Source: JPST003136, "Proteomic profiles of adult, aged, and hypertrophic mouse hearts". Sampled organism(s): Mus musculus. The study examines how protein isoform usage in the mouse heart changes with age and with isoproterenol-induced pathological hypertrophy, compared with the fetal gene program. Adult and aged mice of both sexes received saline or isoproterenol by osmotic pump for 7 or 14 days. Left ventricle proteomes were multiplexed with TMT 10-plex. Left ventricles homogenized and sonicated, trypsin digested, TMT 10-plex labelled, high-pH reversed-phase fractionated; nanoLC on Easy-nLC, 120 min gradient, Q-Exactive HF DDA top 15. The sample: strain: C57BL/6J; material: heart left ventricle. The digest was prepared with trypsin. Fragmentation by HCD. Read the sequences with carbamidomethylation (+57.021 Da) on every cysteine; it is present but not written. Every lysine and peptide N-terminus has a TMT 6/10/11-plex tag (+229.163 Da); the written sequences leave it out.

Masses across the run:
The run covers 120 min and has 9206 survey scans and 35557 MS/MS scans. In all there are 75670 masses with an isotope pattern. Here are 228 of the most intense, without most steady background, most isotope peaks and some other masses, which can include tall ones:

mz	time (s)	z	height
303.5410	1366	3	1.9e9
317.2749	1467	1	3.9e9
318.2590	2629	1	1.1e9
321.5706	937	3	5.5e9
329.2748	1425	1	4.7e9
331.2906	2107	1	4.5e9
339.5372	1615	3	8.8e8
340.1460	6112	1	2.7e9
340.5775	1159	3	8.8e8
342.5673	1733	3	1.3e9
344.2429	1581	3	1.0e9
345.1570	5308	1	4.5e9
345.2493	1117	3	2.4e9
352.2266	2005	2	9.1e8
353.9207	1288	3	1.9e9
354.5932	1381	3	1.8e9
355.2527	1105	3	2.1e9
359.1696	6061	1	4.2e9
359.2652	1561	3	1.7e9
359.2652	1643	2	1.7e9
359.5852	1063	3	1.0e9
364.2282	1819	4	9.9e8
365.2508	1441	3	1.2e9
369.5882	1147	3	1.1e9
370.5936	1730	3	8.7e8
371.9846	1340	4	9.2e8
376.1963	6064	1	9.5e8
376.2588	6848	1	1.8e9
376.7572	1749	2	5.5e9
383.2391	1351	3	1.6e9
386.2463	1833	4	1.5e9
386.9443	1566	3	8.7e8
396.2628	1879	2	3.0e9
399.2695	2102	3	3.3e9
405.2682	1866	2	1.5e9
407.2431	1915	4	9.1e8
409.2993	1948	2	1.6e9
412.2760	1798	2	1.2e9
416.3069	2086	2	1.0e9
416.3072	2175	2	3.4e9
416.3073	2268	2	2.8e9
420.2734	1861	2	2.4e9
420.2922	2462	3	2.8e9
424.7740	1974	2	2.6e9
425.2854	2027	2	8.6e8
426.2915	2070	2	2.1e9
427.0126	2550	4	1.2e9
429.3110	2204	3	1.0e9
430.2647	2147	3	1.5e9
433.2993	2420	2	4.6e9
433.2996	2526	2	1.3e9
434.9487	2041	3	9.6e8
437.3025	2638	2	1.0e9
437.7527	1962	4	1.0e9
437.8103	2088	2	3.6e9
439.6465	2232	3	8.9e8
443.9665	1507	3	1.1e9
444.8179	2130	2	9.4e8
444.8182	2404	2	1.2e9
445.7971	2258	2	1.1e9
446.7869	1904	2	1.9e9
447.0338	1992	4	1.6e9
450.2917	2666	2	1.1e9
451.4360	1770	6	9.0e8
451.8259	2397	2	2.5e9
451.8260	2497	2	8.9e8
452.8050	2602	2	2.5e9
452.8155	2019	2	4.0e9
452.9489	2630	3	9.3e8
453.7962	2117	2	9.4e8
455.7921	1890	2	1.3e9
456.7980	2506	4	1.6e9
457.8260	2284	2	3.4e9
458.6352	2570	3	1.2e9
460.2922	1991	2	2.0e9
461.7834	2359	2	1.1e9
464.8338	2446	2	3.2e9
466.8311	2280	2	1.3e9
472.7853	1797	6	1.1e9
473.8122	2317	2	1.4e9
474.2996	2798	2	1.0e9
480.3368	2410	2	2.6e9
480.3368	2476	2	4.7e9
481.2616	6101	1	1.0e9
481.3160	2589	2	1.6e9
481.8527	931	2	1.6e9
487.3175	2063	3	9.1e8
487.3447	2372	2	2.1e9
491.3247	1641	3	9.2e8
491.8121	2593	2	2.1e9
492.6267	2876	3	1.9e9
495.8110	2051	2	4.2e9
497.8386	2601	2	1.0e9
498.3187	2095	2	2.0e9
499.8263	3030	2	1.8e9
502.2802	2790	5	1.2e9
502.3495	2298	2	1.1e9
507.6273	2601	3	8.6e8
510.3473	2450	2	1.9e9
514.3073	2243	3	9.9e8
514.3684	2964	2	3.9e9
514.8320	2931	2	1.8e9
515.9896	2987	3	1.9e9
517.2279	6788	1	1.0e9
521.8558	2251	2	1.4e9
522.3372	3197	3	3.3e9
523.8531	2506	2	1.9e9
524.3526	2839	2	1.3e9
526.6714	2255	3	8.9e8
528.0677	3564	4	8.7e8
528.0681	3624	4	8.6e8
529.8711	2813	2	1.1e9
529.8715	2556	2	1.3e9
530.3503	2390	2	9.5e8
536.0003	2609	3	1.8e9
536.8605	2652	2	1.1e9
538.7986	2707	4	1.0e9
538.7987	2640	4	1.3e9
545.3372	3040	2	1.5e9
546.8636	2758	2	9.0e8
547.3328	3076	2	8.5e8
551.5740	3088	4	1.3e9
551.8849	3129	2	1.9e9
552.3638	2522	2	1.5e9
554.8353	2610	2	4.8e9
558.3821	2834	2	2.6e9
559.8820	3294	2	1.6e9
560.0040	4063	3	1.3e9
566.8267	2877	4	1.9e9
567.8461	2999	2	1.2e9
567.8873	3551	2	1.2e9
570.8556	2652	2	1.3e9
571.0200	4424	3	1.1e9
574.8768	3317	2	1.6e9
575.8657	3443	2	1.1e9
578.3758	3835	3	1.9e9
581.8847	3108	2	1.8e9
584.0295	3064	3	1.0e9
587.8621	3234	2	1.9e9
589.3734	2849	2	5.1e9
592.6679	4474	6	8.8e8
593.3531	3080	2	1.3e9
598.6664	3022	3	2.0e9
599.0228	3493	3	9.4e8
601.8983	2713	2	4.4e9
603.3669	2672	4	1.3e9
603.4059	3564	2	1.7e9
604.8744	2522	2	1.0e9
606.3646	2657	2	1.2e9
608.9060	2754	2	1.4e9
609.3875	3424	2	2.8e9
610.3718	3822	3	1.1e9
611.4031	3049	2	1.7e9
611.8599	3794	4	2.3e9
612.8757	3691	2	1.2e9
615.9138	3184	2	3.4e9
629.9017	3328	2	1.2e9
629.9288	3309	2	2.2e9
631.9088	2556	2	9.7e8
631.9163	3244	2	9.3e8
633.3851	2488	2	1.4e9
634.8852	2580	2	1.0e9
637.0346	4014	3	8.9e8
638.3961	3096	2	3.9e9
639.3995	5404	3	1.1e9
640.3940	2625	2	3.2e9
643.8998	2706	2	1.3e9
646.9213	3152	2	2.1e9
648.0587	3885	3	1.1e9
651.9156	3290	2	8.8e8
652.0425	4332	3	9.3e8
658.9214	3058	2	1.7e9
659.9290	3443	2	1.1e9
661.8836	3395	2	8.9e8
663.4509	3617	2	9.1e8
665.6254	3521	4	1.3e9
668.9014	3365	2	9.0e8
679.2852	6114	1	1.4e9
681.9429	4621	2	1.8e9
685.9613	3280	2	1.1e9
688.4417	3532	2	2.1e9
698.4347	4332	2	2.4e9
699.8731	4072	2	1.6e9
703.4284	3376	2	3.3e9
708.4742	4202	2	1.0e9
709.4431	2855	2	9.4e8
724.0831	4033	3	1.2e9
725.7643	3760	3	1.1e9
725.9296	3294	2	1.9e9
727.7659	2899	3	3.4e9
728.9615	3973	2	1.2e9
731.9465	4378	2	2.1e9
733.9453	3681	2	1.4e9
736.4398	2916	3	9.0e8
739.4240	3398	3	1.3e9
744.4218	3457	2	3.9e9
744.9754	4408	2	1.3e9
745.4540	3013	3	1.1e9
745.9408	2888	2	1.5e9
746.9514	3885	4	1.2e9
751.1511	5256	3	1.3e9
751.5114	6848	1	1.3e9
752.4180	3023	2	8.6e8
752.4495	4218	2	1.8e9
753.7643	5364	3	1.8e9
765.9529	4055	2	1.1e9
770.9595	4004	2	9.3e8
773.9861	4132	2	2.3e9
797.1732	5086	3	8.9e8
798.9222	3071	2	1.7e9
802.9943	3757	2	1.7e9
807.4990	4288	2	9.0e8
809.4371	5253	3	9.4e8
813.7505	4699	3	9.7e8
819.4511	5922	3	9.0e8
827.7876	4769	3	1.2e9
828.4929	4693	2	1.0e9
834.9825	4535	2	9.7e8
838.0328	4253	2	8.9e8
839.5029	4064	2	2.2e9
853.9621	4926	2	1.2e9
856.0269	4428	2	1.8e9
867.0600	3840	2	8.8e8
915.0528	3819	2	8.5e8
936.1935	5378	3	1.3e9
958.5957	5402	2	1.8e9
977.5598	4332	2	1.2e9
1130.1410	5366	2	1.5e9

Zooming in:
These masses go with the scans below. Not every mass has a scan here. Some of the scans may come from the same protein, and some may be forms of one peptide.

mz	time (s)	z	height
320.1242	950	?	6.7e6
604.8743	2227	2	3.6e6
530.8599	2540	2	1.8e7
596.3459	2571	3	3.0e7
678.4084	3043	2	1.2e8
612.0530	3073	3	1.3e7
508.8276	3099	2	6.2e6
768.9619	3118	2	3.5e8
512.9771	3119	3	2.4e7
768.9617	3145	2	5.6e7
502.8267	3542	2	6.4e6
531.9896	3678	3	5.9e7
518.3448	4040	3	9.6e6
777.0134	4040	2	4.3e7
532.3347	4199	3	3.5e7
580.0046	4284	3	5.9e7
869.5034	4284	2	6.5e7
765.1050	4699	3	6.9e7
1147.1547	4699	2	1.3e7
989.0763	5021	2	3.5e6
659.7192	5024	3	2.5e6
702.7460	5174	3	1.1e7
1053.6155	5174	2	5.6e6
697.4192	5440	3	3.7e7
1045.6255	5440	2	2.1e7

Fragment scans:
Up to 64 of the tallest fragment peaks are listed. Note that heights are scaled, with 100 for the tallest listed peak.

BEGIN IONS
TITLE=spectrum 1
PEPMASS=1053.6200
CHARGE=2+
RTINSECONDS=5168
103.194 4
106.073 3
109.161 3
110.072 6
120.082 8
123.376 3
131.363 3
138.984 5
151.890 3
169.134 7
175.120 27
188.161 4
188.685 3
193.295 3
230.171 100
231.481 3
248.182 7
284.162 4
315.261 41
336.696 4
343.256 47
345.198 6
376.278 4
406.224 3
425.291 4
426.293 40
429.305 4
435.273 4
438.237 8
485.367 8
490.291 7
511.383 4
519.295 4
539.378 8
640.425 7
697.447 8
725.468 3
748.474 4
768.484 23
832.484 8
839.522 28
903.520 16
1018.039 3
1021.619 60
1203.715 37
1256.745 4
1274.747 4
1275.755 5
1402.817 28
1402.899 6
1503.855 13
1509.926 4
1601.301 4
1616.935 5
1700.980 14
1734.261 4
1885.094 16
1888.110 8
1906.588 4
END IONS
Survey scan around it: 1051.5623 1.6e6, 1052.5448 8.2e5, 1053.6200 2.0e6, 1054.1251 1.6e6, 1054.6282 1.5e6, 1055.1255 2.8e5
Matched peaks: 175.120 [y1 +R]; 435.273 [y3 +FL]; 748.474 [y6 +VLT]; 1203.715 [y11]; 1274.747 [y12 +A]; 1402.817 [y14 +GA]; 1503.855 [y15 +T]; 1616.935 [y16 +I]; 343.256 [b1 +L]; 490.291 [b2 +M[+15.9949]]; 832.484 [b6]; 903.520 [b7 +A]; 519.295 [y4-NH3]; 1256.745 [y12-H2O]; 426.293 [b2-CH4SO]; 539.378 [b3-CH4SO]; 640.425 [b4-CH4SO]; 697.447 [b5-CH4SO]; 768.484 [b6-CH4SO]; 839.522 [b7-CH4SO]; 315.261 [a1]; 1021.619 [prec-CH4SO++]; 284.162 [internal PVS]; 120.082 [imm F]; 230.171 [intact tag]; 1275.755 [y12 13C]
Ranked matches:
1. LM[+15.9949]ITGAAPVSATVLTFLR (prob. 90%)
Protein: Long-chain-fatty-acid--CoA ligase 1 (Acsl1, P41216)

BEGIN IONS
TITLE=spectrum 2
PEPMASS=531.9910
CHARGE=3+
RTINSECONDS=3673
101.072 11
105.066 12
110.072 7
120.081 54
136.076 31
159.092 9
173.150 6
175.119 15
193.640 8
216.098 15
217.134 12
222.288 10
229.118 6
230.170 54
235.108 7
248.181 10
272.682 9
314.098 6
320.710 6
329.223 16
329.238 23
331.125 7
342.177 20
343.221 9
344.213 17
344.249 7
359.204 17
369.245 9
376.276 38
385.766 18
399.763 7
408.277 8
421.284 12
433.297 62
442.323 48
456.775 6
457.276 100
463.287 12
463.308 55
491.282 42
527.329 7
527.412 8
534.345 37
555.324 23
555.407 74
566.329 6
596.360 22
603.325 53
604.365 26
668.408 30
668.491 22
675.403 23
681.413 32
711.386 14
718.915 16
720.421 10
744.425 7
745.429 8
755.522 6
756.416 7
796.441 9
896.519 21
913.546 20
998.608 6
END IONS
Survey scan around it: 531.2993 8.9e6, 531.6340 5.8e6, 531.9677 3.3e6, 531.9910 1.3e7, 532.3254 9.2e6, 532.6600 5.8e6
Matched peaks: 376.276 [y1 +K]; 463.308 [y2 +S]; 534.345 [y3 +A]; 681.413 [y4 +F]; 796.441 [y5 +D]; 193.640 [b1++ +R]; 343.221 [b3++ +WL]; 399.763 [b4++ +L]; 913.546 [b5 +D]; 457.276 [b5++]; 566.329 [b7++ +FA]; 555.324 [b2-NH3]; 668.408 [b3-NH3]; 896.519 [b5-NH3]; 120.081 [imm F]; 159.092 [imm W]; 230.170 [intact tag]
Ranked matches:
1. RWLLDFASK (prob. 99%)
Protein: Long-chain-fatty-acid--CoA ligase 1 (Acsl1, P41216)
Probable second peptide in the scan: NFLASQVPFPSR (3+, m/z 531.30): 175.119 [y1]; 359.204 [y3]; 491.282 [b2]; 603.325 [y5]; 604.365 [b3]; 675.403 [b4]

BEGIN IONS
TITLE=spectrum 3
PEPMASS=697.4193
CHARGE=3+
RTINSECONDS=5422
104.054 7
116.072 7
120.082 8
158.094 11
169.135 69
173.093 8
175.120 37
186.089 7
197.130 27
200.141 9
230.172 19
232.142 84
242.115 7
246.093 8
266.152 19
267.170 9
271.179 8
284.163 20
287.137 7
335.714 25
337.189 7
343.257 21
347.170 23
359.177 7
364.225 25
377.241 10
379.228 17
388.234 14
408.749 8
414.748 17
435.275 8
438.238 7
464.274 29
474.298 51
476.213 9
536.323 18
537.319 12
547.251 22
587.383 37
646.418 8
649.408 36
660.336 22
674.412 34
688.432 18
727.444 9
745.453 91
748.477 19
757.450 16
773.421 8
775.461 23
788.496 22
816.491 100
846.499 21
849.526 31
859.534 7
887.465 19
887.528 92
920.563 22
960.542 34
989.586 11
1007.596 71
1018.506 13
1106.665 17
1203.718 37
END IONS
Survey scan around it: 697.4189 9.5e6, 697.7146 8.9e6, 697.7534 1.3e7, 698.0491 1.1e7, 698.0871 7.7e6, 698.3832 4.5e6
Compared with scan 1, this peptide measures about 15.99 Da lighter. Shared peaks include scan 1's b1, y1, y3, y6 and y11. Shifted by that mass: scan 1's b2 to 474.298, b6 to 816.491, b7 to 887.528.
Matched peaks: 175.120 [y1 +R]; 435.275 [y3 +FL]; 536.323 [y4 +T]; 649.408 [y5 +L]; 748.477 [y6 +V]; 849.526 [y7 +T]; 920.563 [y8 +A]; 1007.596 [y9 +S]; 1106.665 [y10 +V]; 1203.718 [y11 +P]; 343.257 [b1 +L]; 474.298 [b2 +M]; 587.383 [b3 +I]; 688.432 [b4 +T]; 745.453 [b5 +G]; 816.491 [b6 +A]; 887.528 [b7 +A]; 158.094 [y1-NH3]; 271.179 [y2-NH3]; 989.586 [y9-H2O]; 727.444 [b5-H2O]; 788.496 [a6]; 859.534 [a7]; 169.135 [internal PV-CO]; 173.093 [internal AT]; 197.130 [internal PV]; 266.152 [internal PVS-H2O]; 284.163 [internal PVS]; 104.054 [imm M]; 120.082 [imm F]; 230.172 [intact tag]
Ranked matches:
1. LMITGAAPVSATVLTFLR (prob. 90%)
Protein: Long-chain-fatty-acid--CoA ligase 1 (Acsl1, P41216)

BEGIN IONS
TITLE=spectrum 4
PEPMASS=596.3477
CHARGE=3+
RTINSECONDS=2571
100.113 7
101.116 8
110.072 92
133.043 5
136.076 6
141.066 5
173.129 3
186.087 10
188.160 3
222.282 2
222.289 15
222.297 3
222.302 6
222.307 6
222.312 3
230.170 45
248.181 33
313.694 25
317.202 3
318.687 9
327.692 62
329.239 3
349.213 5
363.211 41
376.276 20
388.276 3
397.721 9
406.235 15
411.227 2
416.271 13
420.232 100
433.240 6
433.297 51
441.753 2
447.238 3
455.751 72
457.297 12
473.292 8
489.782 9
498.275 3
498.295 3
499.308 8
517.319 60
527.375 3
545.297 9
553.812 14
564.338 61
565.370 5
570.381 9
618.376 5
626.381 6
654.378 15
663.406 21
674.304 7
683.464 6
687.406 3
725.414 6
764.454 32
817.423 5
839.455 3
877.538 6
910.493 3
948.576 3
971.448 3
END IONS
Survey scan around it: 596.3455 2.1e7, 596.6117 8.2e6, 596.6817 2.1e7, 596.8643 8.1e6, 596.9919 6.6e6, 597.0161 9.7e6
Matched peaks: 376.276 [y1 +K]; 433.297 [y2 +G]; 564.338 [y3 +M]; 663.406 [y4 +V]; 764.454 [y5 +T]; 877.538 [y6 +L]; 948.576 [y7 +A]; 317.202 [b1 +S]; 416.271 [b2 +V]; 517.319 [b3 +T]; 654.378 [b4 +H]; 327.692 [b4++]; 725.414 [b5 +A]; 363.211 [b5++]; 839.455 [b6 +N]; 420.232 [b6++]; 910.493 [b7 +A]; 455.751 [b7++]; 499.308 [b3-H2O]; 318.687 [b4-H2O++]; 411.227 [b6-H2O++]; 447.238 [b7-NH3++]; 553.812 [b9-H2O++]; 388.276 [a2]; 626.381 [a4]; 186.087 [internal AN]; 110.072 [imm H]; 230.170 [intact tag]
Ranked matches:
1. SVTHANALTVMGK (prob. 99%)
Protein: Band 3 anion transport protein (Slc4a1, P04919)

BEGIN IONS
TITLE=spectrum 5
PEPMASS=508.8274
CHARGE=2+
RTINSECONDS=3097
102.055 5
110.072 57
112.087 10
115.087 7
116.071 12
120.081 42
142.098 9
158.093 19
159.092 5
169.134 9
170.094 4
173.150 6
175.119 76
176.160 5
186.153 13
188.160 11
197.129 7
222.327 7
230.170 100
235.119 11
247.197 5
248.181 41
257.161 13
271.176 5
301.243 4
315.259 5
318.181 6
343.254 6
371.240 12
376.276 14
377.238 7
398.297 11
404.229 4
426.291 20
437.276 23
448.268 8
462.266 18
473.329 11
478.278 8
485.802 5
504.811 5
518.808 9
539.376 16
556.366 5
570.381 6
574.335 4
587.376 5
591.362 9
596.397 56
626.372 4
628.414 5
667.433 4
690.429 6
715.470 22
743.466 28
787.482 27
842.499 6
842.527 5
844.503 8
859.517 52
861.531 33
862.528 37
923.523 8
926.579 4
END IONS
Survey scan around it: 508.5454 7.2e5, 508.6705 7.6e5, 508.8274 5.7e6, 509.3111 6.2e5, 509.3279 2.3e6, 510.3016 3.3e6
Matched peaks: 175.119 [y1 +R]; 478.278 [y4 +GFV]; 591.362 [y5 +L]; 690.429 [y6 +V]; 426.291 [b2 +PV]; 539.376 [b3 +L]; 596.397 [b4 +G]; 743.466 [b5 +F]; 842.527 [b6 +V]; 158.093 [y1-NH3]; 257.161 [y2-NH3]; 404.229 [y3-NH3]; 574.335 [y5-NH3]; 398.297 [a2]; 715.470 [a5]; 318.181 [internal LGF]; 112.087 [imm R-NH3]; 120.081 [imm F]; 230.170 [intact tag]
Ranked matches:
1. PVLGFVR (prob. 99%)
Protein: Band 3 anion transport protein (Slc4a1, P04919)

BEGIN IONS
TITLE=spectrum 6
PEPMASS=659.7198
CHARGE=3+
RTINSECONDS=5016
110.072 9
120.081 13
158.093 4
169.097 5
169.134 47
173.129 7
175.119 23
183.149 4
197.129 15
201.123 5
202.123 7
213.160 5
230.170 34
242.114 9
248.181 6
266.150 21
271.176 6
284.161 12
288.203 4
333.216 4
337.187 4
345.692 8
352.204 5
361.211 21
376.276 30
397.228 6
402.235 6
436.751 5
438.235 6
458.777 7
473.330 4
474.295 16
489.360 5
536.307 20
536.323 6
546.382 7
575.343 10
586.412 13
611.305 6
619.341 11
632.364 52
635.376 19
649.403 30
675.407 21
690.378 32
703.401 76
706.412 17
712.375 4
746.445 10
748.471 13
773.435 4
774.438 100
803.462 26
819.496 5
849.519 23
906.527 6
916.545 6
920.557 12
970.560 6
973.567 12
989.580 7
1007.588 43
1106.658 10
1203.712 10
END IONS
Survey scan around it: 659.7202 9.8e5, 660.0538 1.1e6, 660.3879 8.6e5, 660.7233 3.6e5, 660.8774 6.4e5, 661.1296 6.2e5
Compared with scan 3, this peptide measures about 113.10 Da lighter. The peaks in common include scan 3's y4, y5, y6, y7, y8, y9, y10 and y11. Moved by the same mass: that scan's b3 to 474.295 (b2 here), b4 to 575.343 (b3 here), b5 to 632.364 (b4 here), b6 to 703.401 (b5 here), b7 to 774.438 (b6 here).
Matched peaks: 175.119 [y1 +R]; 288.203 [y2 +L]; 536.323 [y4 +TF]; 649.403 [y5 +L]; 748.471 [y6 +V]; 849.519 [y7 +T]; 920.557 [y8 +A]; 1007.588 [y9 +S]; 1106.658 [y10 +V]; 1203.712 [y11 +P]; 361.211 [b1 +M]; 474.295 [b2 +I]; 575.343 [b3 +T]; 632.364 [b4 +G]; 703.401 [b5 +A]; 774.438 [b6 +A]; 970.560 [b8 +PV]; 158.093 [y1-NH3]; 271.176 [y2-NH3]; 989.580 [y9-H2O]; 333.216 [a1]; 675.407 [a5]; 746.445 [a6]; 169.097 [internal AP]; 169.134 [internal PV-CO]; 173.129 [internal TV-CO]; 197.129 [internal PV]; 201.123 [internal TV]; 213.160 [internal VL]; 266.150 [internal PVS-H2O]; 284.161 [internal PVS]; 120.081 [imm F]; 230.170 [intact tag]
Ranked matches:
1. MITGAAPVSATVLTFLR (prob. 99%)
Protein: Long-chain-fatty-acid--CoA ligase 1 (Acsl1, P41216)

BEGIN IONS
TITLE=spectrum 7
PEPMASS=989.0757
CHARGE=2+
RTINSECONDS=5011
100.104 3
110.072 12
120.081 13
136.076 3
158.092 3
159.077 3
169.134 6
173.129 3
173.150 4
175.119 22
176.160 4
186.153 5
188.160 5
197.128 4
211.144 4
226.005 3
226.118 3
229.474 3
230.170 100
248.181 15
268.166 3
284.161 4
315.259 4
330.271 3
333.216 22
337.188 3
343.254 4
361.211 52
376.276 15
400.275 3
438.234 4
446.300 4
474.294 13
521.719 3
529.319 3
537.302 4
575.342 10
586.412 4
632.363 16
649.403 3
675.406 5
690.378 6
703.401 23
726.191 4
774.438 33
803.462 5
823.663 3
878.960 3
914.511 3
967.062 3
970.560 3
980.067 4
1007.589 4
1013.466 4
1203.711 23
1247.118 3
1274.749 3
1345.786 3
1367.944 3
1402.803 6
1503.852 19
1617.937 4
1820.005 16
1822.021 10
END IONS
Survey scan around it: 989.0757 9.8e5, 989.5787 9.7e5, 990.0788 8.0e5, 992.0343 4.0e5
The same neutral mass as scan 6, in a different charge state and at about the same time. The peaks in common include scan 6's b4, b5, b6, b8, y1, y5, y9 and y11.
Matched peaks: 175.119 [y1 +R]; 649.403 [y5]; 1007.589 [y9]; 1203.711 [y11 +PV]; 1274.749 [y12 +A]; 1345.786 [y13 +A]; 1402.803 [y14 +G]; 1503.852 [y15 +T]; 361.211 [b1 +M]; 474.294 [b2 +I]; 575.342 [b3 +T]; 632.363 [b4 +G]; 703.401 [b5 +A]; 774.438 [b6 +A]; 970.560 [b8 +PV]; 158.092 [y1-NH3]; 333.216 [a1]; 446.300 [a2]; 675.406 [a5]; 980.067 [prec-H2O++]; 159.077 [internal TG]; 169.134 [internal PV-CO]; 197.128 [internal PV]; 268.166 [internal APV]; 284.161 [internal PVS]; 120.081 [imm F]; 230.170 [intact tag]
Ranked matches:
1. MITGAAPVSATVLTFLR (prob. 99%)
Protein: Long-chain-fatty-acid--CoA ligase 1 (Acsl1, P41216)

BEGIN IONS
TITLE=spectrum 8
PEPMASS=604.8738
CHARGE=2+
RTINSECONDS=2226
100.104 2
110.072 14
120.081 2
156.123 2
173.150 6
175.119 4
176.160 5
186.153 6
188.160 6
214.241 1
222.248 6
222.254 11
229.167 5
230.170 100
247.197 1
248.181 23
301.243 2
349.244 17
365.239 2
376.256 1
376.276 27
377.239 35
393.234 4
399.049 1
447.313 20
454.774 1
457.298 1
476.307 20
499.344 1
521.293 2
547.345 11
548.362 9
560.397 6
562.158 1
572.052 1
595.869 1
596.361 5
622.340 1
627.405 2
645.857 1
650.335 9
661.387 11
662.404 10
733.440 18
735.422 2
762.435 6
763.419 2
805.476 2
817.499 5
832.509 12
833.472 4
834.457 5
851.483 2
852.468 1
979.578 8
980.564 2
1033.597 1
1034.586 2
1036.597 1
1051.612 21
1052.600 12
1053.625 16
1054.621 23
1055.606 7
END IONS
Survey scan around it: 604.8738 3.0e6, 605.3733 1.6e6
Matched peaks: 376.276 [y1 +K]; 447.313 [y2 +A]; 548.362 [y3 +T]; 662.404 [y4 +N]; 733.440 [y5 +A]; 832.509 [y6 +V]; 377.239 [b1 +F]; 476.307 [b2 +V]; 547.345 [b3 +A]; 661.387 [b4 +N]; 762.435 [b5 +T]; 833.472 [b6 +A]; 349.244 [a1]; 805.476 [a6]; 595.869 [prec-H2O++]; 596.361 [prec-NH3++]; 120.081 [imm F]; 230.170 [intact tag]
Ranked matches:
1. FVANTAK (prob. 99%)
Protein: Succinate--CoA ligase [GDP-forming] subunit beta, mitochondrial (Suclg2, Q9Z2I8)

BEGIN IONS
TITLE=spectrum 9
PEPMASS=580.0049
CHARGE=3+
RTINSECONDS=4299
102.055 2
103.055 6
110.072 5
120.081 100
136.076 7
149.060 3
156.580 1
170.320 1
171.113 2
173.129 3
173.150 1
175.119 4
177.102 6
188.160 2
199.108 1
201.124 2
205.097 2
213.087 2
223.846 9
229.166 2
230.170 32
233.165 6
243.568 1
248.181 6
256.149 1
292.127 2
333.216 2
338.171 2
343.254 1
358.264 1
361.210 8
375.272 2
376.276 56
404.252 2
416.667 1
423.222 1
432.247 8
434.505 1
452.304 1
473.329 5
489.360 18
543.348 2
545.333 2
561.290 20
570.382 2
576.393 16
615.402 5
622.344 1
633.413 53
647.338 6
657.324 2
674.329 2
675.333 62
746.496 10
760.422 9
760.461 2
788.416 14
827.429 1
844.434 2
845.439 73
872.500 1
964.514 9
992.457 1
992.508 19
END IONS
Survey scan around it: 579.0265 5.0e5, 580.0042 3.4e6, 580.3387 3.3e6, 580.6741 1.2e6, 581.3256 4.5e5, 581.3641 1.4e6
Matched peaks: 376.276 [y1 +K]; 489.360 [y2 +L]; 576.393 [y3 +S]; 633.413 [y4 +G]; 746.496 [y5 +L]; 361.210 [b1 +M]; 432.247 [b2 +A]; 561.290 [b3 +E]; 675.333 [b4 +N]; 788.416 [b5 +L]; 845.439 [b6 +G]; 992.508 [b7 +F]; 358.264 [y1-H2O]; 615.402 [y4-H2O]; 657.324 [b4-H2O]; 827.429 [b6-H2O]; 333.216 [a1]; 404.252 [a2]; 647.338 [a4]; 760.422 [a5]; 964.514 [a7]; 171.113 [internal LG]; 173.129 [internal SL-CO]; 177.102 [internal GF-CO]; 201.124 [internal SL]; 205.097 [internal GF]; 102.055 [imm E]; 120.081 [imm F]; 230.170 [intact tag]
Ranked matches:
1. MAENLGFLGSLK (prob. 99%)
Protein: Succinate--CoA ligase [GDP-forming] subunit beta, mitochondrial (Suclg2, Q9Z2I8)

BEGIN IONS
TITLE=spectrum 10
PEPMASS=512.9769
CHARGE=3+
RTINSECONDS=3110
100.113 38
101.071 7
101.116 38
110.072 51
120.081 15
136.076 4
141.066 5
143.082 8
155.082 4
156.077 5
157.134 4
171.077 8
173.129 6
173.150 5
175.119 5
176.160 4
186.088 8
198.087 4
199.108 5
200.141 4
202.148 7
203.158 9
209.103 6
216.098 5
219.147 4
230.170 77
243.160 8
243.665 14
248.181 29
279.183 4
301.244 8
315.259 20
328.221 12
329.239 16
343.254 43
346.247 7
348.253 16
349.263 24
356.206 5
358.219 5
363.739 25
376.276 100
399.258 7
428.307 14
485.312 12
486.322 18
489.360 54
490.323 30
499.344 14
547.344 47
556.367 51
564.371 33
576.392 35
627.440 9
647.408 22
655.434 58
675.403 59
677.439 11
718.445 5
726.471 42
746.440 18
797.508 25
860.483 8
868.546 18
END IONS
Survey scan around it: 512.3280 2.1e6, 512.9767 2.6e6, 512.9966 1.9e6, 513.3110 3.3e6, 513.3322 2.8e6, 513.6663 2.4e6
Matched peaks: 376.276 [y1 +K]; 489.360 [y2 +L]; 576.392 [y3 +S]; 677.439 [y4 +T]; 343.254 [b1 +I]; 490.323 [b2 +F]; 547.344 [b3 +G]; 675.403 [b4 +Q]; 746.440 [b5 +A]; 860.483 [b6 +N]; 315.259 [a1]; 647.408 [a4]; 718.445 [a5]; 101.071 [imm Q]; 120.081 [imm F]; 230.170 [intact tag]
Ranked matches:
1. IFGQANTSLK (prob. 99%)
Protein: Long-chain-fatty-acid--CoA ligase 1 (Acsl1, P41216)

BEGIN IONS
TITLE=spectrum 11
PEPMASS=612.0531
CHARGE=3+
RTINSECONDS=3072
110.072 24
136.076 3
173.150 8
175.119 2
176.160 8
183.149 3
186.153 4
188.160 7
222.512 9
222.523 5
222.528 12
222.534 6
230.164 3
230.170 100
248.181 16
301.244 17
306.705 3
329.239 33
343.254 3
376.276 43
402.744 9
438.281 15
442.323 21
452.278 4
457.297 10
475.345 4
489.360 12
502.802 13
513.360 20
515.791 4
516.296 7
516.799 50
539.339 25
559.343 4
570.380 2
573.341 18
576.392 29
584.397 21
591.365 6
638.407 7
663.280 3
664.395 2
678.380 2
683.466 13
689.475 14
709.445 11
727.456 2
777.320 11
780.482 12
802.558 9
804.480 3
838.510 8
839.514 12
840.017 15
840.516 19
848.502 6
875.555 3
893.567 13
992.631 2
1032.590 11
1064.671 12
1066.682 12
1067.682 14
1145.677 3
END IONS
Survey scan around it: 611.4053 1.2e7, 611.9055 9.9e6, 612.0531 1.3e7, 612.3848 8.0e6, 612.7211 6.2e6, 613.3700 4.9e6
Matched peaks: 376.276 [y1 +K]; 489.360 [y2 +L]; 576.392 [y3 +S]; 689.475 [y4 +I]; 802.558 [y5 +I]; 804.480 [b3 +KCG]; 402.744 [b3++]; 452.278 [b4++ +V]; 1032.590 [b5 +E]; 516.799 [b5++]; 1145.677 [b6 +I]; 573.341 [b6++]; 457.297 [y6-H2O++]; 664.395 [b8-H2O++]; 230.170 [intact tag]
Ranked matches:
1. KCGVEIISLK (prob. 99%)
Protein: Long-chain-fatty-acid--CoA ligase 1 (Acsl1, P41216)
Probable second peptide in the scan: VLAAVYK (2+, m/z 611.40): 442.323 [b2]; 513.360 [b3]; 539.339 [y2]; 584.397 [b4]; 638.407 [y3]; 683.466 [b5]; 709.445 [y4]; 780.482 [y5]; 893.567 [y6]

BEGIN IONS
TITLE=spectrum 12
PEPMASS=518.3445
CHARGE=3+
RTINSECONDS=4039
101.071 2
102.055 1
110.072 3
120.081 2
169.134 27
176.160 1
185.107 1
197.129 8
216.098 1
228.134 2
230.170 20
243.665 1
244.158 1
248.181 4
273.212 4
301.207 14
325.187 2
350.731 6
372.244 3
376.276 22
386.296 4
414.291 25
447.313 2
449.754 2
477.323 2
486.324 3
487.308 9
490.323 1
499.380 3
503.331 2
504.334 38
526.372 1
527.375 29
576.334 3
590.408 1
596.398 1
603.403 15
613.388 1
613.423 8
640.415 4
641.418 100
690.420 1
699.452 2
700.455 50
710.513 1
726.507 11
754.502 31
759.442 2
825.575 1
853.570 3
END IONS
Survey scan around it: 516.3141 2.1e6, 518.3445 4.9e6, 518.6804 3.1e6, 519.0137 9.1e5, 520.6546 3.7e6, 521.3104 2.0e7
Matched peaks: 376.276 [y1 +K]; 504.334 [y2 +Q]; 603.403 [y3 +V]; 700.455 [y4 +P]; 350.731 [y4++]; 301.207 [b1 +A]; 414.291 [b2 +L]; 527.375 [b3 +L]; 641.418 [b4 +N]; 754.502 [b5 +L]; 853.570 [b6 +V]; 486.324 [y2-H2O]; 487.308 [y2-NH3]; 244.158 [y2-NH3++]; 273.212 [a1]; 386.296 [a2]; 499.380 [a3]; 613.423 [a4]; 726.507 [a5]; 825.575 [a6]; 169.134 [internal VP-CO]; 197.129 [internal VP]; 228.134 [internal LN]; 325.187 [internal PVQ]; 101.071 [imm Q]; 230.170 [intact tag]
Ranked matches:
1. ALLNLVPVQK (prob. 99%)
Protein: Band 3 anion transport protein (Slc4a1, P04919)

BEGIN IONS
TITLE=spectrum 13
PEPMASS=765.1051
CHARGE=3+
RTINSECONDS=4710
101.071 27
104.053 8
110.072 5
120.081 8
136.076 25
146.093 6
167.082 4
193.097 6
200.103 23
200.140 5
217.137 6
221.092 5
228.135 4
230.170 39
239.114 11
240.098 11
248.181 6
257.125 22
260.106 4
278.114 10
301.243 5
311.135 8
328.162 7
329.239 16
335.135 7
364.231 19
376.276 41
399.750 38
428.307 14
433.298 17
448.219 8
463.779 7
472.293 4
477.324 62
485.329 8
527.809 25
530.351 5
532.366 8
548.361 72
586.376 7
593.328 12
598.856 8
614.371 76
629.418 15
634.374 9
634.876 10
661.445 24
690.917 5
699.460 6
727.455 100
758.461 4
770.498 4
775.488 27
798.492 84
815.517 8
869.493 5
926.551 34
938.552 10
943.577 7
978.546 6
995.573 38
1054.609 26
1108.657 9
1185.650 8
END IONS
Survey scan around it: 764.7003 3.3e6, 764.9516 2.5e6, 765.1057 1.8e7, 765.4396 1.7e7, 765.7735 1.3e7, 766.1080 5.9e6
Matched peaks: 376.276 [y1 +K]; 477.324 [y2 +T]; 548.361 [y3 +A]; 661.445 [y4 +L]; 775.488 [y5 +N]; 938.552 [y6 +Y]; 995.573 [y7 +G]; 1108.657 [y8 +I]; 329.239 [b1 +V]; 428.307 [b2 +V]; 485.329 [b3 +G]; 614.371 [b4 +E]; 727.455 [b5 +L]; 798.492 [b6 +A]; 926.551 [b7 +Q]; 1054.609 [b8 +Q]; 1185.650 [b9 +M]; 530.351 [y3-H2O]; 758.461 [y5-NH3]; 978.546 [y7-NH3]; 301.243 [a1]; 586.376 [a4]; 699.460 [a5]; 770.498 [a6]; 193.097 [internal GY-CO]; 200.103 [internal AQ]; 200.140 [internal NL-CO]; 221.092 [internal GY]; 228.135 [internal NL]; 257.125 [internal QQ]; 260.106 [internal QM]; 278.114 [internal YN]; 328.162 [internal AQQ]; 335.135 [internal GYN]; 448.219 [internal IGYN]; 101.071 [imm Q]; 104.053 [imm M]; 136.076 [imm Y]; 230.170 [intact tag]
Ranked matches:
1. VVGELAQQMIGYNLATK (prob. 99%)
Protein: Succinate--CoA ligase [GDP-forming] subunit beta, mitochondrial (Suclg2, Q9Z2I8)

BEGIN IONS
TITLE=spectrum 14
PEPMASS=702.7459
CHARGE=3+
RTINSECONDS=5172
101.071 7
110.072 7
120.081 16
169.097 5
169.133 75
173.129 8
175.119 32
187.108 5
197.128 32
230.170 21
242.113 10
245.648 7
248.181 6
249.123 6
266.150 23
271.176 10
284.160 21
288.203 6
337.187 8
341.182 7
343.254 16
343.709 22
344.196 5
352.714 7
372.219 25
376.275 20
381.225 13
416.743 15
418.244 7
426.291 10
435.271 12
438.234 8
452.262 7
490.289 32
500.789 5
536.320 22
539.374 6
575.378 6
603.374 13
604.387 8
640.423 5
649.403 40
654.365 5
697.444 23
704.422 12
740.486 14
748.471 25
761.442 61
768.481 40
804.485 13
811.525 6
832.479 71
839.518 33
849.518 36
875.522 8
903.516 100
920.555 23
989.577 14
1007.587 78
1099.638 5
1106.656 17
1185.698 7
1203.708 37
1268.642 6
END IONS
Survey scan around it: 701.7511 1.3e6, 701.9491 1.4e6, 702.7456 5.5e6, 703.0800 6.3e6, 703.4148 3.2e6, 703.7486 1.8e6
Same neutral mass as scan 1, at another charge and at about the same time. Recurring here: scan 1's b1, b2, b6, b7, y1, y3, y6 and y11.
Matched peaks: 175.119 [y1 +R]; 288.203 [y2 +L]; 435.271 [y3 +F]; 536.320 [y4 +T]; 649.403 [y5 +L]; 748.471 [y6 +V]; 849.518 [y7 +T]; 920.555 [y8 +A]; 1007.587 [y9 +S]; 1106.656 [y10 +V]; 1203.708 [y11 +P]; 343.254 [b1 +L]; 490.289 [b2 +M[+15.9949]]; 603.374 [b3 +I]; 704.422 [b4 +T]; 761.442 [b5 +G]; 832.479 [b6 +A]; 903.516 [b7 +A]; 1099.638 [b9 +PV]; 271.176 [y2-NH3]; 418.244 [y3-NH3]; 989.577 [y9-H2O]; 1185.698 [y11-H2O]; 426.291 [b2-CH4SO]; 539.374 [b3-CH4SO]; 640.423 [b4-CH4SO]; 697.444 [b5-CH4SO]; 768.481 [b6-CH4SO]; 839.518 [b7-CH4SO]; 575.378 [a3]; 804.485 [a6]; 875.522 [a7]; 169.097 [internal AP]; 169.133 [internal PV-CO]; 187.108 [internal VS]; 197.128 [internal PV]; 249.123 [internal TF]; 266.150 [internal PVS-H2O]; 284.160 [internal PVS]; 120.081 [imm F]; 230.170 [intact tag]
Ranked matches:
1. LM[+15.9949]ITGAAPVSATVLTFLR (prob. 99%)
Protein: Long-chain-fatty-acid--CoA ligase 1 (Acsl1, P41216)

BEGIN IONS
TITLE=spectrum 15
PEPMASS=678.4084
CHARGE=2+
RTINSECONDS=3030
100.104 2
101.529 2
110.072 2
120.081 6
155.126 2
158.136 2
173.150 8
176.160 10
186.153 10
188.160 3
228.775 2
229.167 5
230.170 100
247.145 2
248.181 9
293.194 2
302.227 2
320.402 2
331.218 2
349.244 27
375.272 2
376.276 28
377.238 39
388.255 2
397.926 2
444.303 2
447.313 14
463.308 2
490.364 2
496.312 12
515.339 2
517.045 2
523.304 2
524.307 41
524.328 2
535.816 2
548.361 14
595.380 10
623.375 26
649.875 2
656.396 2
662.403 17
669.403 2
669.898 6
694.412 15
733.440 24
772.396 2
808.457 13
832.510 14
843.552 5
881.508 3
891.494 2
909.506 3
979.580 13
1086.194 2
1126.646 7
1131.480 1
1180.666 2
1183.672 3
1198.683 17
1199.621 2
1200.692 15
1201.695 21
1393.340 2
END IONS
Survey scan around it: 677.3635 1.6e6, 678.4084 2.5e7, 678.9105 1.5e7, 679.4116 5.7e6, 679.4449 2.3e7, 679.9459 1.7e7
Compared with scan 8, the neutral mass is about 147.07 Da heavier. The peaks in common include scan 8's b1, y1, y2, y3, y4, y5 and y6. Shifted by that mass: that scan's b2 to 623.375 (b3 here), b3 to 694.412 (b4 here), b4 to 808.457 (b5 here), b5 to 909.506 (b6 here).
Matched peaks: 376.276 [y1 +K]; 447.313 [y2 +A]; 548.361 [y3 +T]; 662.403 [y4 +N]; 733.440 [y5 +A]; 832.510 [y6 +V]; 979.580 [y7 +F]; 377.238 [b1 +F]; 524.307 [b2 +F]; 623.375 [b3 +V]; 694.412 [b4 +A]; 808.457 [b5 +N]; 909.506 [b6 +T]; 891.494 [b6-H2O]; 349.244 [a1]; 496.312 [a2]; 595.380 [a3]; 881.508 [a6]; 669.403 [prec-H2O++]; 669.898 [prec-NH3++]; 247.145 [internal FV]; 120.081 [imm F]; 230.170 [intact tag]
Ranked matches:
1. FFVANTAK (prob. 99%)
Protein: Succinate--CoA ligase [GDP-forming] subunit beta, mitochondrial (Suclg2, Q9Z2I8)

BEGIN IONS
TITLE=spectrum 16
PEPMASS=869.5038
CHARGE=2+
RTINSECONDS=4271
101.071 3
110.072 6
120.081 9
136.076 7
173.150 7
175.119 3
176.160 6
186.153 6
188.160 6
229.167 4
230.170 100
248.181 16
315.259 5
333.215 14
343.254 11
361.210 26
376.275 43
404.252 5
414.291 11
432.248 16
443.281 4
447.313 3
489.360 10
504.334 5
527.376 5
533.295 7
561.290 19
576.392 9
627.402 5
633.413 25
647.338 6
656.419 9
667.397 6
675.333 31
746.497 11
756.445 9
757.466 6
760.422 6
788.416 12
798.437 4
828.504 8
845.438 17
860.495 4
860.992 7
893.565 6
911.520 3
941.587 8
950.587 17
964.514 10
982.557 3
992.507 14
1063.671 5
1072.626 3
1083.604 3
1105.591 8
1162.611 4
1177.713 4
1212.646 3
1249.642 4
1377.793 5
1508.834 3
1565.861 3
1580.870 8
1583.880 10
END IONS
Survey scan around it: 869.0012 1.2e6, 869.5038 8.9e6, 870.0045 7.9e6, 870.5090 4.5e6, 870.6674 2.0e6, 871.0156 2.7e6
The same neutral mass as scan 9, in a different charge state and at about the same time. The peaks in common include that scan's b5, b6, b7, y1, y2, y3, y4 and y5.
Matched peaks: 376.275 [y1 +K]; 489.360 [y2 +L]; 576.392 [y3 +S]; 633.413 [y4 +G]; 746.497 [y5 +L]; 893.565 [y6 +F]; 950.587 [y7 +G]; 1063.671 [y8 +L]; 1177.713 [y9 +N]; 1377.793 [y11 +AE]; 361.210 [b1 +M]; 432.248 [b2 +A]; 561.290 [b3 +E]; 675.333 [b4 +N]; 788.416 [b5 +L]; 845.438 [b6 +G]; 992.507 [b7 +F]; 1105.591 [b8 +L]; 1162.611 [b9 +G]; 1249.642 [b10 +S]; 333.215 [a1]; 404.252 [a2]; 533.295 [a3]; 647.338 [a4]; 760.422 [a5]; 964.514 [a7]; 860.495 [prec-H2O++]; 860.992 [prec-NH3++]; 120.081 [imm F]; 230.170 [intact tag]
Ranked matches:
1. MAENLGFLGSLK (prob. 99%)
Protein: Succinate--CoA ligase [GDP-forming] subunit beta, mitochondrial (Suclg2, Q9Z2I8)
Probable second peptide in the scan: LALETALMYGAK (2+, m/z 870.01): 414.291 [b2]; 447.313 [y2]; 504.334 [y3]; 527.376 [b3]; 656.419 [b4]; 667.397 [y4]; 757.466 [b5]; 798.437 [y5]; 828.504 [b6]; 911.520 [y6]; 941.587 [b7]; 982.557 [y7]; 1072.626 [b8]; 1083.604 [y8]; 1212.646 [y9]

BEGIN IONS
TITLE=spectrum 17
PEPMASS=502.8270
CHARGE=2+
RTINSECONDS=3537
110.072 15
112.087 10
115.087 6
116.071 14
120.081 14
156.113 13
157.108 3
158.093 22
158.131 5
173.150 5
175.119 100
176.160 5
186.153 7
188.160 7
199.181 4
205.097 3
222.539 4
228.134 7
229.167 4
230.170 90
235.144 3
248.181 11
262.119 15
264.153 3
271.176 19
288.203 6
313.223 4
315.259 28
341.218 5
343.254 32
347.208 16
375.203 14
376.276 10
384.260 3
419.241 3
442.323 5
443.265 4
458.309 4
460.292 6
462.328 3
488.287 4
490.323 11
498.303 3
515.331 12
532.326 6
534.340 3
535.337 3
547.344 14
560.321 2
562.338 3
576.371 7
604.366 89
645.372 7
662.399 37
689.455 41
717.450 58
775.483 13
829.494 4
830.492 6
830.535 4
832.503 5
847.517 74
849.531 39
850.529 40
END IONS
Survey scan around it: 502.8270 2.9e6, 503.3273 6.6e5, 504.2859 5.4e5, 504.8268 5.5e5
Matched peaks: 175.119 [y1 +R]; 288.203 [y2 +I]; 458.309 [y4 +GL]; 515.331 [y5 +G]; 662.399 [y6 +F]; 343.254 [b1 +I]; 490.323 [b2 +F]; 547.344 [b3 +G]; 604.366 [b4 +G]; 717.450 [b5 +L]; 830.535 [b6 +I]; 157.108 [y1-H2O]; 158.093 [y1-NH3]; 271.176 [y2-NH3]; 384.260 [y3-NH3]; 498.303 [y5-NH3]; 645.372 [y6-NH3]; 315.259 [a1]; 462.328 [a2]; 576.371 [a4]; 689.455 [a5]; 205.097 [internal FG]; 228.134 [internal GGL]; 262.119 [internal FGG]; 341.218 [internal GGLI]; 375.203 [internal FGGL]; 112.087 [imm R-NH3]; 120.081 [imm F]; 230.170 [intact tag]
Ranked matches:
1. IFGGLIR (prob. 99%)
Protein: Band 3 anion transport protein (Slc4a1, P04919)

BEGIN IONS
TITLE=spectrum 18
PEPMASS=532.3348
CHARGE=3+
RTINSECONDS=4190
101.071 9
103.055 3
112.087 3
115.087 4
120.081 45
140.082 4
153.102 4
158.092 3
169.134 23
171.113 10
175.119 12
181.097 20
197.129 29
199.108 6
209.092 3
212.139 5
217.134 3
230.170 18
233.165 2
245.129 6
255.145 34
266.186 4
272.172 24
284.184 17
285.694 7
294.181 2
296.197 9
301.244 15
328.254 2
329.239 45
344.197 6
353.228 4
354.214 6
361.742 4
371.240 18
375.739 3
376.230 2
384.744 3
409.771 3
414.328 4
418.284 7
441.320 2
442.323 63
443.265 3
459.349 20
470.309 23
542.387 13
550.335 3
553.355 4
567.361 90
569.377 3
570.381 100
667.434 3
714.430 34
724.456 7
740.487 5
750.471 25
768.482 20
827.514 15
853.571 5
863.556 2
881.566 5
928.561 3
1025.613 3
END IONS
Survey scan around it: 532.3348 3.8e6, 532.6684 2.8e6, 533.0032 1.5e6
Matched peaks: 175.119 [y1 +R]; 272.172 [y2 +P]; 371.240 [y3 +V]; 470.309 [y4 +V]; 567.361 [y5 +P]; 284.184 [y5++]; 714.430 [y6 +F]; 827.514 [y7 +I]; 928.561 [y8 +T]; 1025.613 [y9 +P]; 329.239 [b1 +V]; 442.323 [b2 +L]; 570.381 [b3 +Q]; 667.434 [b4 +P]; 768.482 [b5 +T]; 881.566 [b6 +I]; 158.092 [y1-NH3]; 255.145 [y2-NH3]; 353.228 [y3-H2O]; 354.214 [y3-NH3]; 550.335 [y5-NH3]; 553.355 [b3-NH3]; 750.471 [b5-H2O]; 863.556 [b6-H2O]; 301.244 [a1]; 414.328 [a2]; 542.387 [a3]; 740.487 [a5]; 853.571 [a6]; 169.134 [internal PV-CO]; 171.113 [internal PT-CO]; 181.097 [internal PT-H2O]; 197.129 [internal PV]; 199.108 [internal PT]; 217.134 [internal FP-CO]; 245.129 [internal FP]; 296.197 [internal PVV]; 344.197 [internal FPV]; 443.265 [internal FPVV]; 101.071 [imm Q]; 112.087 [imm R-NH3]; 120.081 [imm F]; 230.170 [intact tag]
Ranked matches:
1. VLQPTIFPVVPR (prob. 99%)
Protein: Long-chain-fatty-acid--CoA ligase 1 (Acsl1, P41216)

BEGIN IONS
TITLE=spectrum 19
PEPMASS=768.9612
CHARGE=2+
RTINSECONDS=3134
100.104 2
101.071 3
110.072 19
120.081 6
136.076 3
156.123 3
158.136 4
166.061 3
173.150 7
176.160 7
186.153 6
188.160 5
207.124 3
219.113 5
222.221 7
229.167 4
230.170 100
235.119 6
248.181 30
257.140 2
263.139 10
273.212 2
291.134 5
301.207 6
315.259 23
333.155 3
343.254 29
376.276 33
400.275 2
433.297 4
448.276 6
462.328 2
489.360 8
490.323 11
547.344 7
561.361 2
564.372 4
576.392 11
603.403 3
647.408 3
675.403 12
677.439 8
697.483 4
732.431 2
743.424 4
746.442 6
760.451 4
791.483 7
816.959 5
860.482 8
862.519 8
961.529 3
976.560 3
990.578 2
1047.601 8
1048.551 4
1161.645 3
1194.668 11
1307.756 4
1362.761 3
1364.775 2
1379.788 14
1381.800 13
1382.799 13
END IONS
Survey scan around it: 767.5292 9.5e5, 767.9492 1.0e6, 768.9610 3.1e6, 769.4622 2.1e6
The same neutral mass as scan 10, at another charge and at about the same time. The peaks in common include scan 10's b3, b4, b5, b6, y1, y2, y3 and y4.
Matched peaks: 376.276 [y1 +K]; 489.360 [y2 +L]; 576.392 [y3 +S]; 677.439 [y4 +T]; 791.483 [y5 +N]; 862.519 [y6 +A]; 990.578 [y7 +Q]; 1047.601 [y8 +G]; 1194.668 [y9 +F]; 343.254 [b1 +I]; 490.323 [b2 +F]; 547.344 [b3 +G]; 675.403 [b4 +Q]; 746.442 [b5 +A]; 860.482 [b6 +N]; 961.529 [b7 +T]; 1161.645 [b9 +SL]; 315.259 [a1]; 462.328 [a2]; 647.408 [a4]; 760.451 [prec-NH3++]; 333.155 [internal FGQ]; 101.071 [imm Q]; 120.081 [imm F]; 230.170 [intact tag]
Ranked matches:
1. IFGQANTSLK (prob. 99%)
Protein: Long-chain-fatty-acid--CoA ligase 1 (Acsl1, P41216)

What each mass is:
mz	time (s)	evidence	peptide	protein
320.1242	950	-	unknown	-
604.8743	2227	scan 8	FVANTAK	Suclg2
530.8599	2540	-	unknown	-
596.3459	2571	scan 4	SVTHANALTVMGK	Slc4a1
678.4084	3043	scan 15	FFVANTAK	Suclg2
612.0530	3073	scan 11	KCGVEIISLK	Acsl1
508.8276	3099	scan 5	PVLGFVR	Slc4a1
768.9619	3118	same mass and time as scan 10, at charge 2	IFGQANTSLK	Acsl1
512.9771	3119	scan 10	IFGQANTSLK	Acsl1
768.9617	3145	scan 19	IFGQANTSLK	Acsl1
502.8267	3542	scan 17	IFGGLIR	Slc4a1
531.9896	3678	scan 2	RWLLDFASK	Acsl1
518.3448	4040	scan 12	ALLNLVPVQK	Slc4a1
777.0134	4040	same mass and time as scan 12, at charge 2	ALLNLVPVQK	Slc4a1
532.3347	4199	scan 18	VLQPTIFPVVPR	Acsl1
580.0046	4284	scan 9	MAENLGFLGSLK	Suclg2
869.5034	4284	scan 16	MAENLGFLGSLK	Suclg2
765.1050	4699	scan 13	VVGELAQQMIGYNLATK	Suclg2
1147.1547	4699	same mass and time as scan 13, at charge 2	VVGELAQQMIGYNLATK	Suclg2
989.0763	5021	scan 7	MITGAAPVSATVLTFLR	Acsl1
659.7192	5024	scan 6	MITGAAPVSATVLTFLR	Acsl1
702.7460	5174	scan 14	LM[+15.9949]ITGAAPVSATVLTFLR	Acsl1
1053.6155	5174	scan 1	LM[+15.9949]ITGAAPVSATVLTFLR	Acsl1
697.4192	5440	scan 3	LMITGAAPVSATVLTFLR	Acsl1
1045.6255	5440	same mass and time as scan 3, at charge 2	LMITGAAPVSATVLTFLR	Acsl1

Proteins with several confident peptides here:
- Scans 1, 2, 3, 6, 7, 10, 11, 14, 18 and 19: 6 peptides of Long-chain-fatty-acid--CoA ligase 1 (Acsl1, P41216). These scans cover residues 241-250, 358-369, 378-396 and 431-448 of its 699 residues.
- Scans 4, 5, 12 and 17: 4 peptides of Band 3 anion transport protein (Slc4a1, P04919). These scans cover residues 253-259, 344-353, 397-403 and 749-761 of its 929 residues.
- Scans 8, 9, 13, 15 and 16: 4 peptides of Succinate--CoA ligase [GDP-forming] subunit beta, mitochondrial (Suclg2, Q9Z2I8). These scans cover residues 60-67, 113-129 and 208-219 of its 433 residues.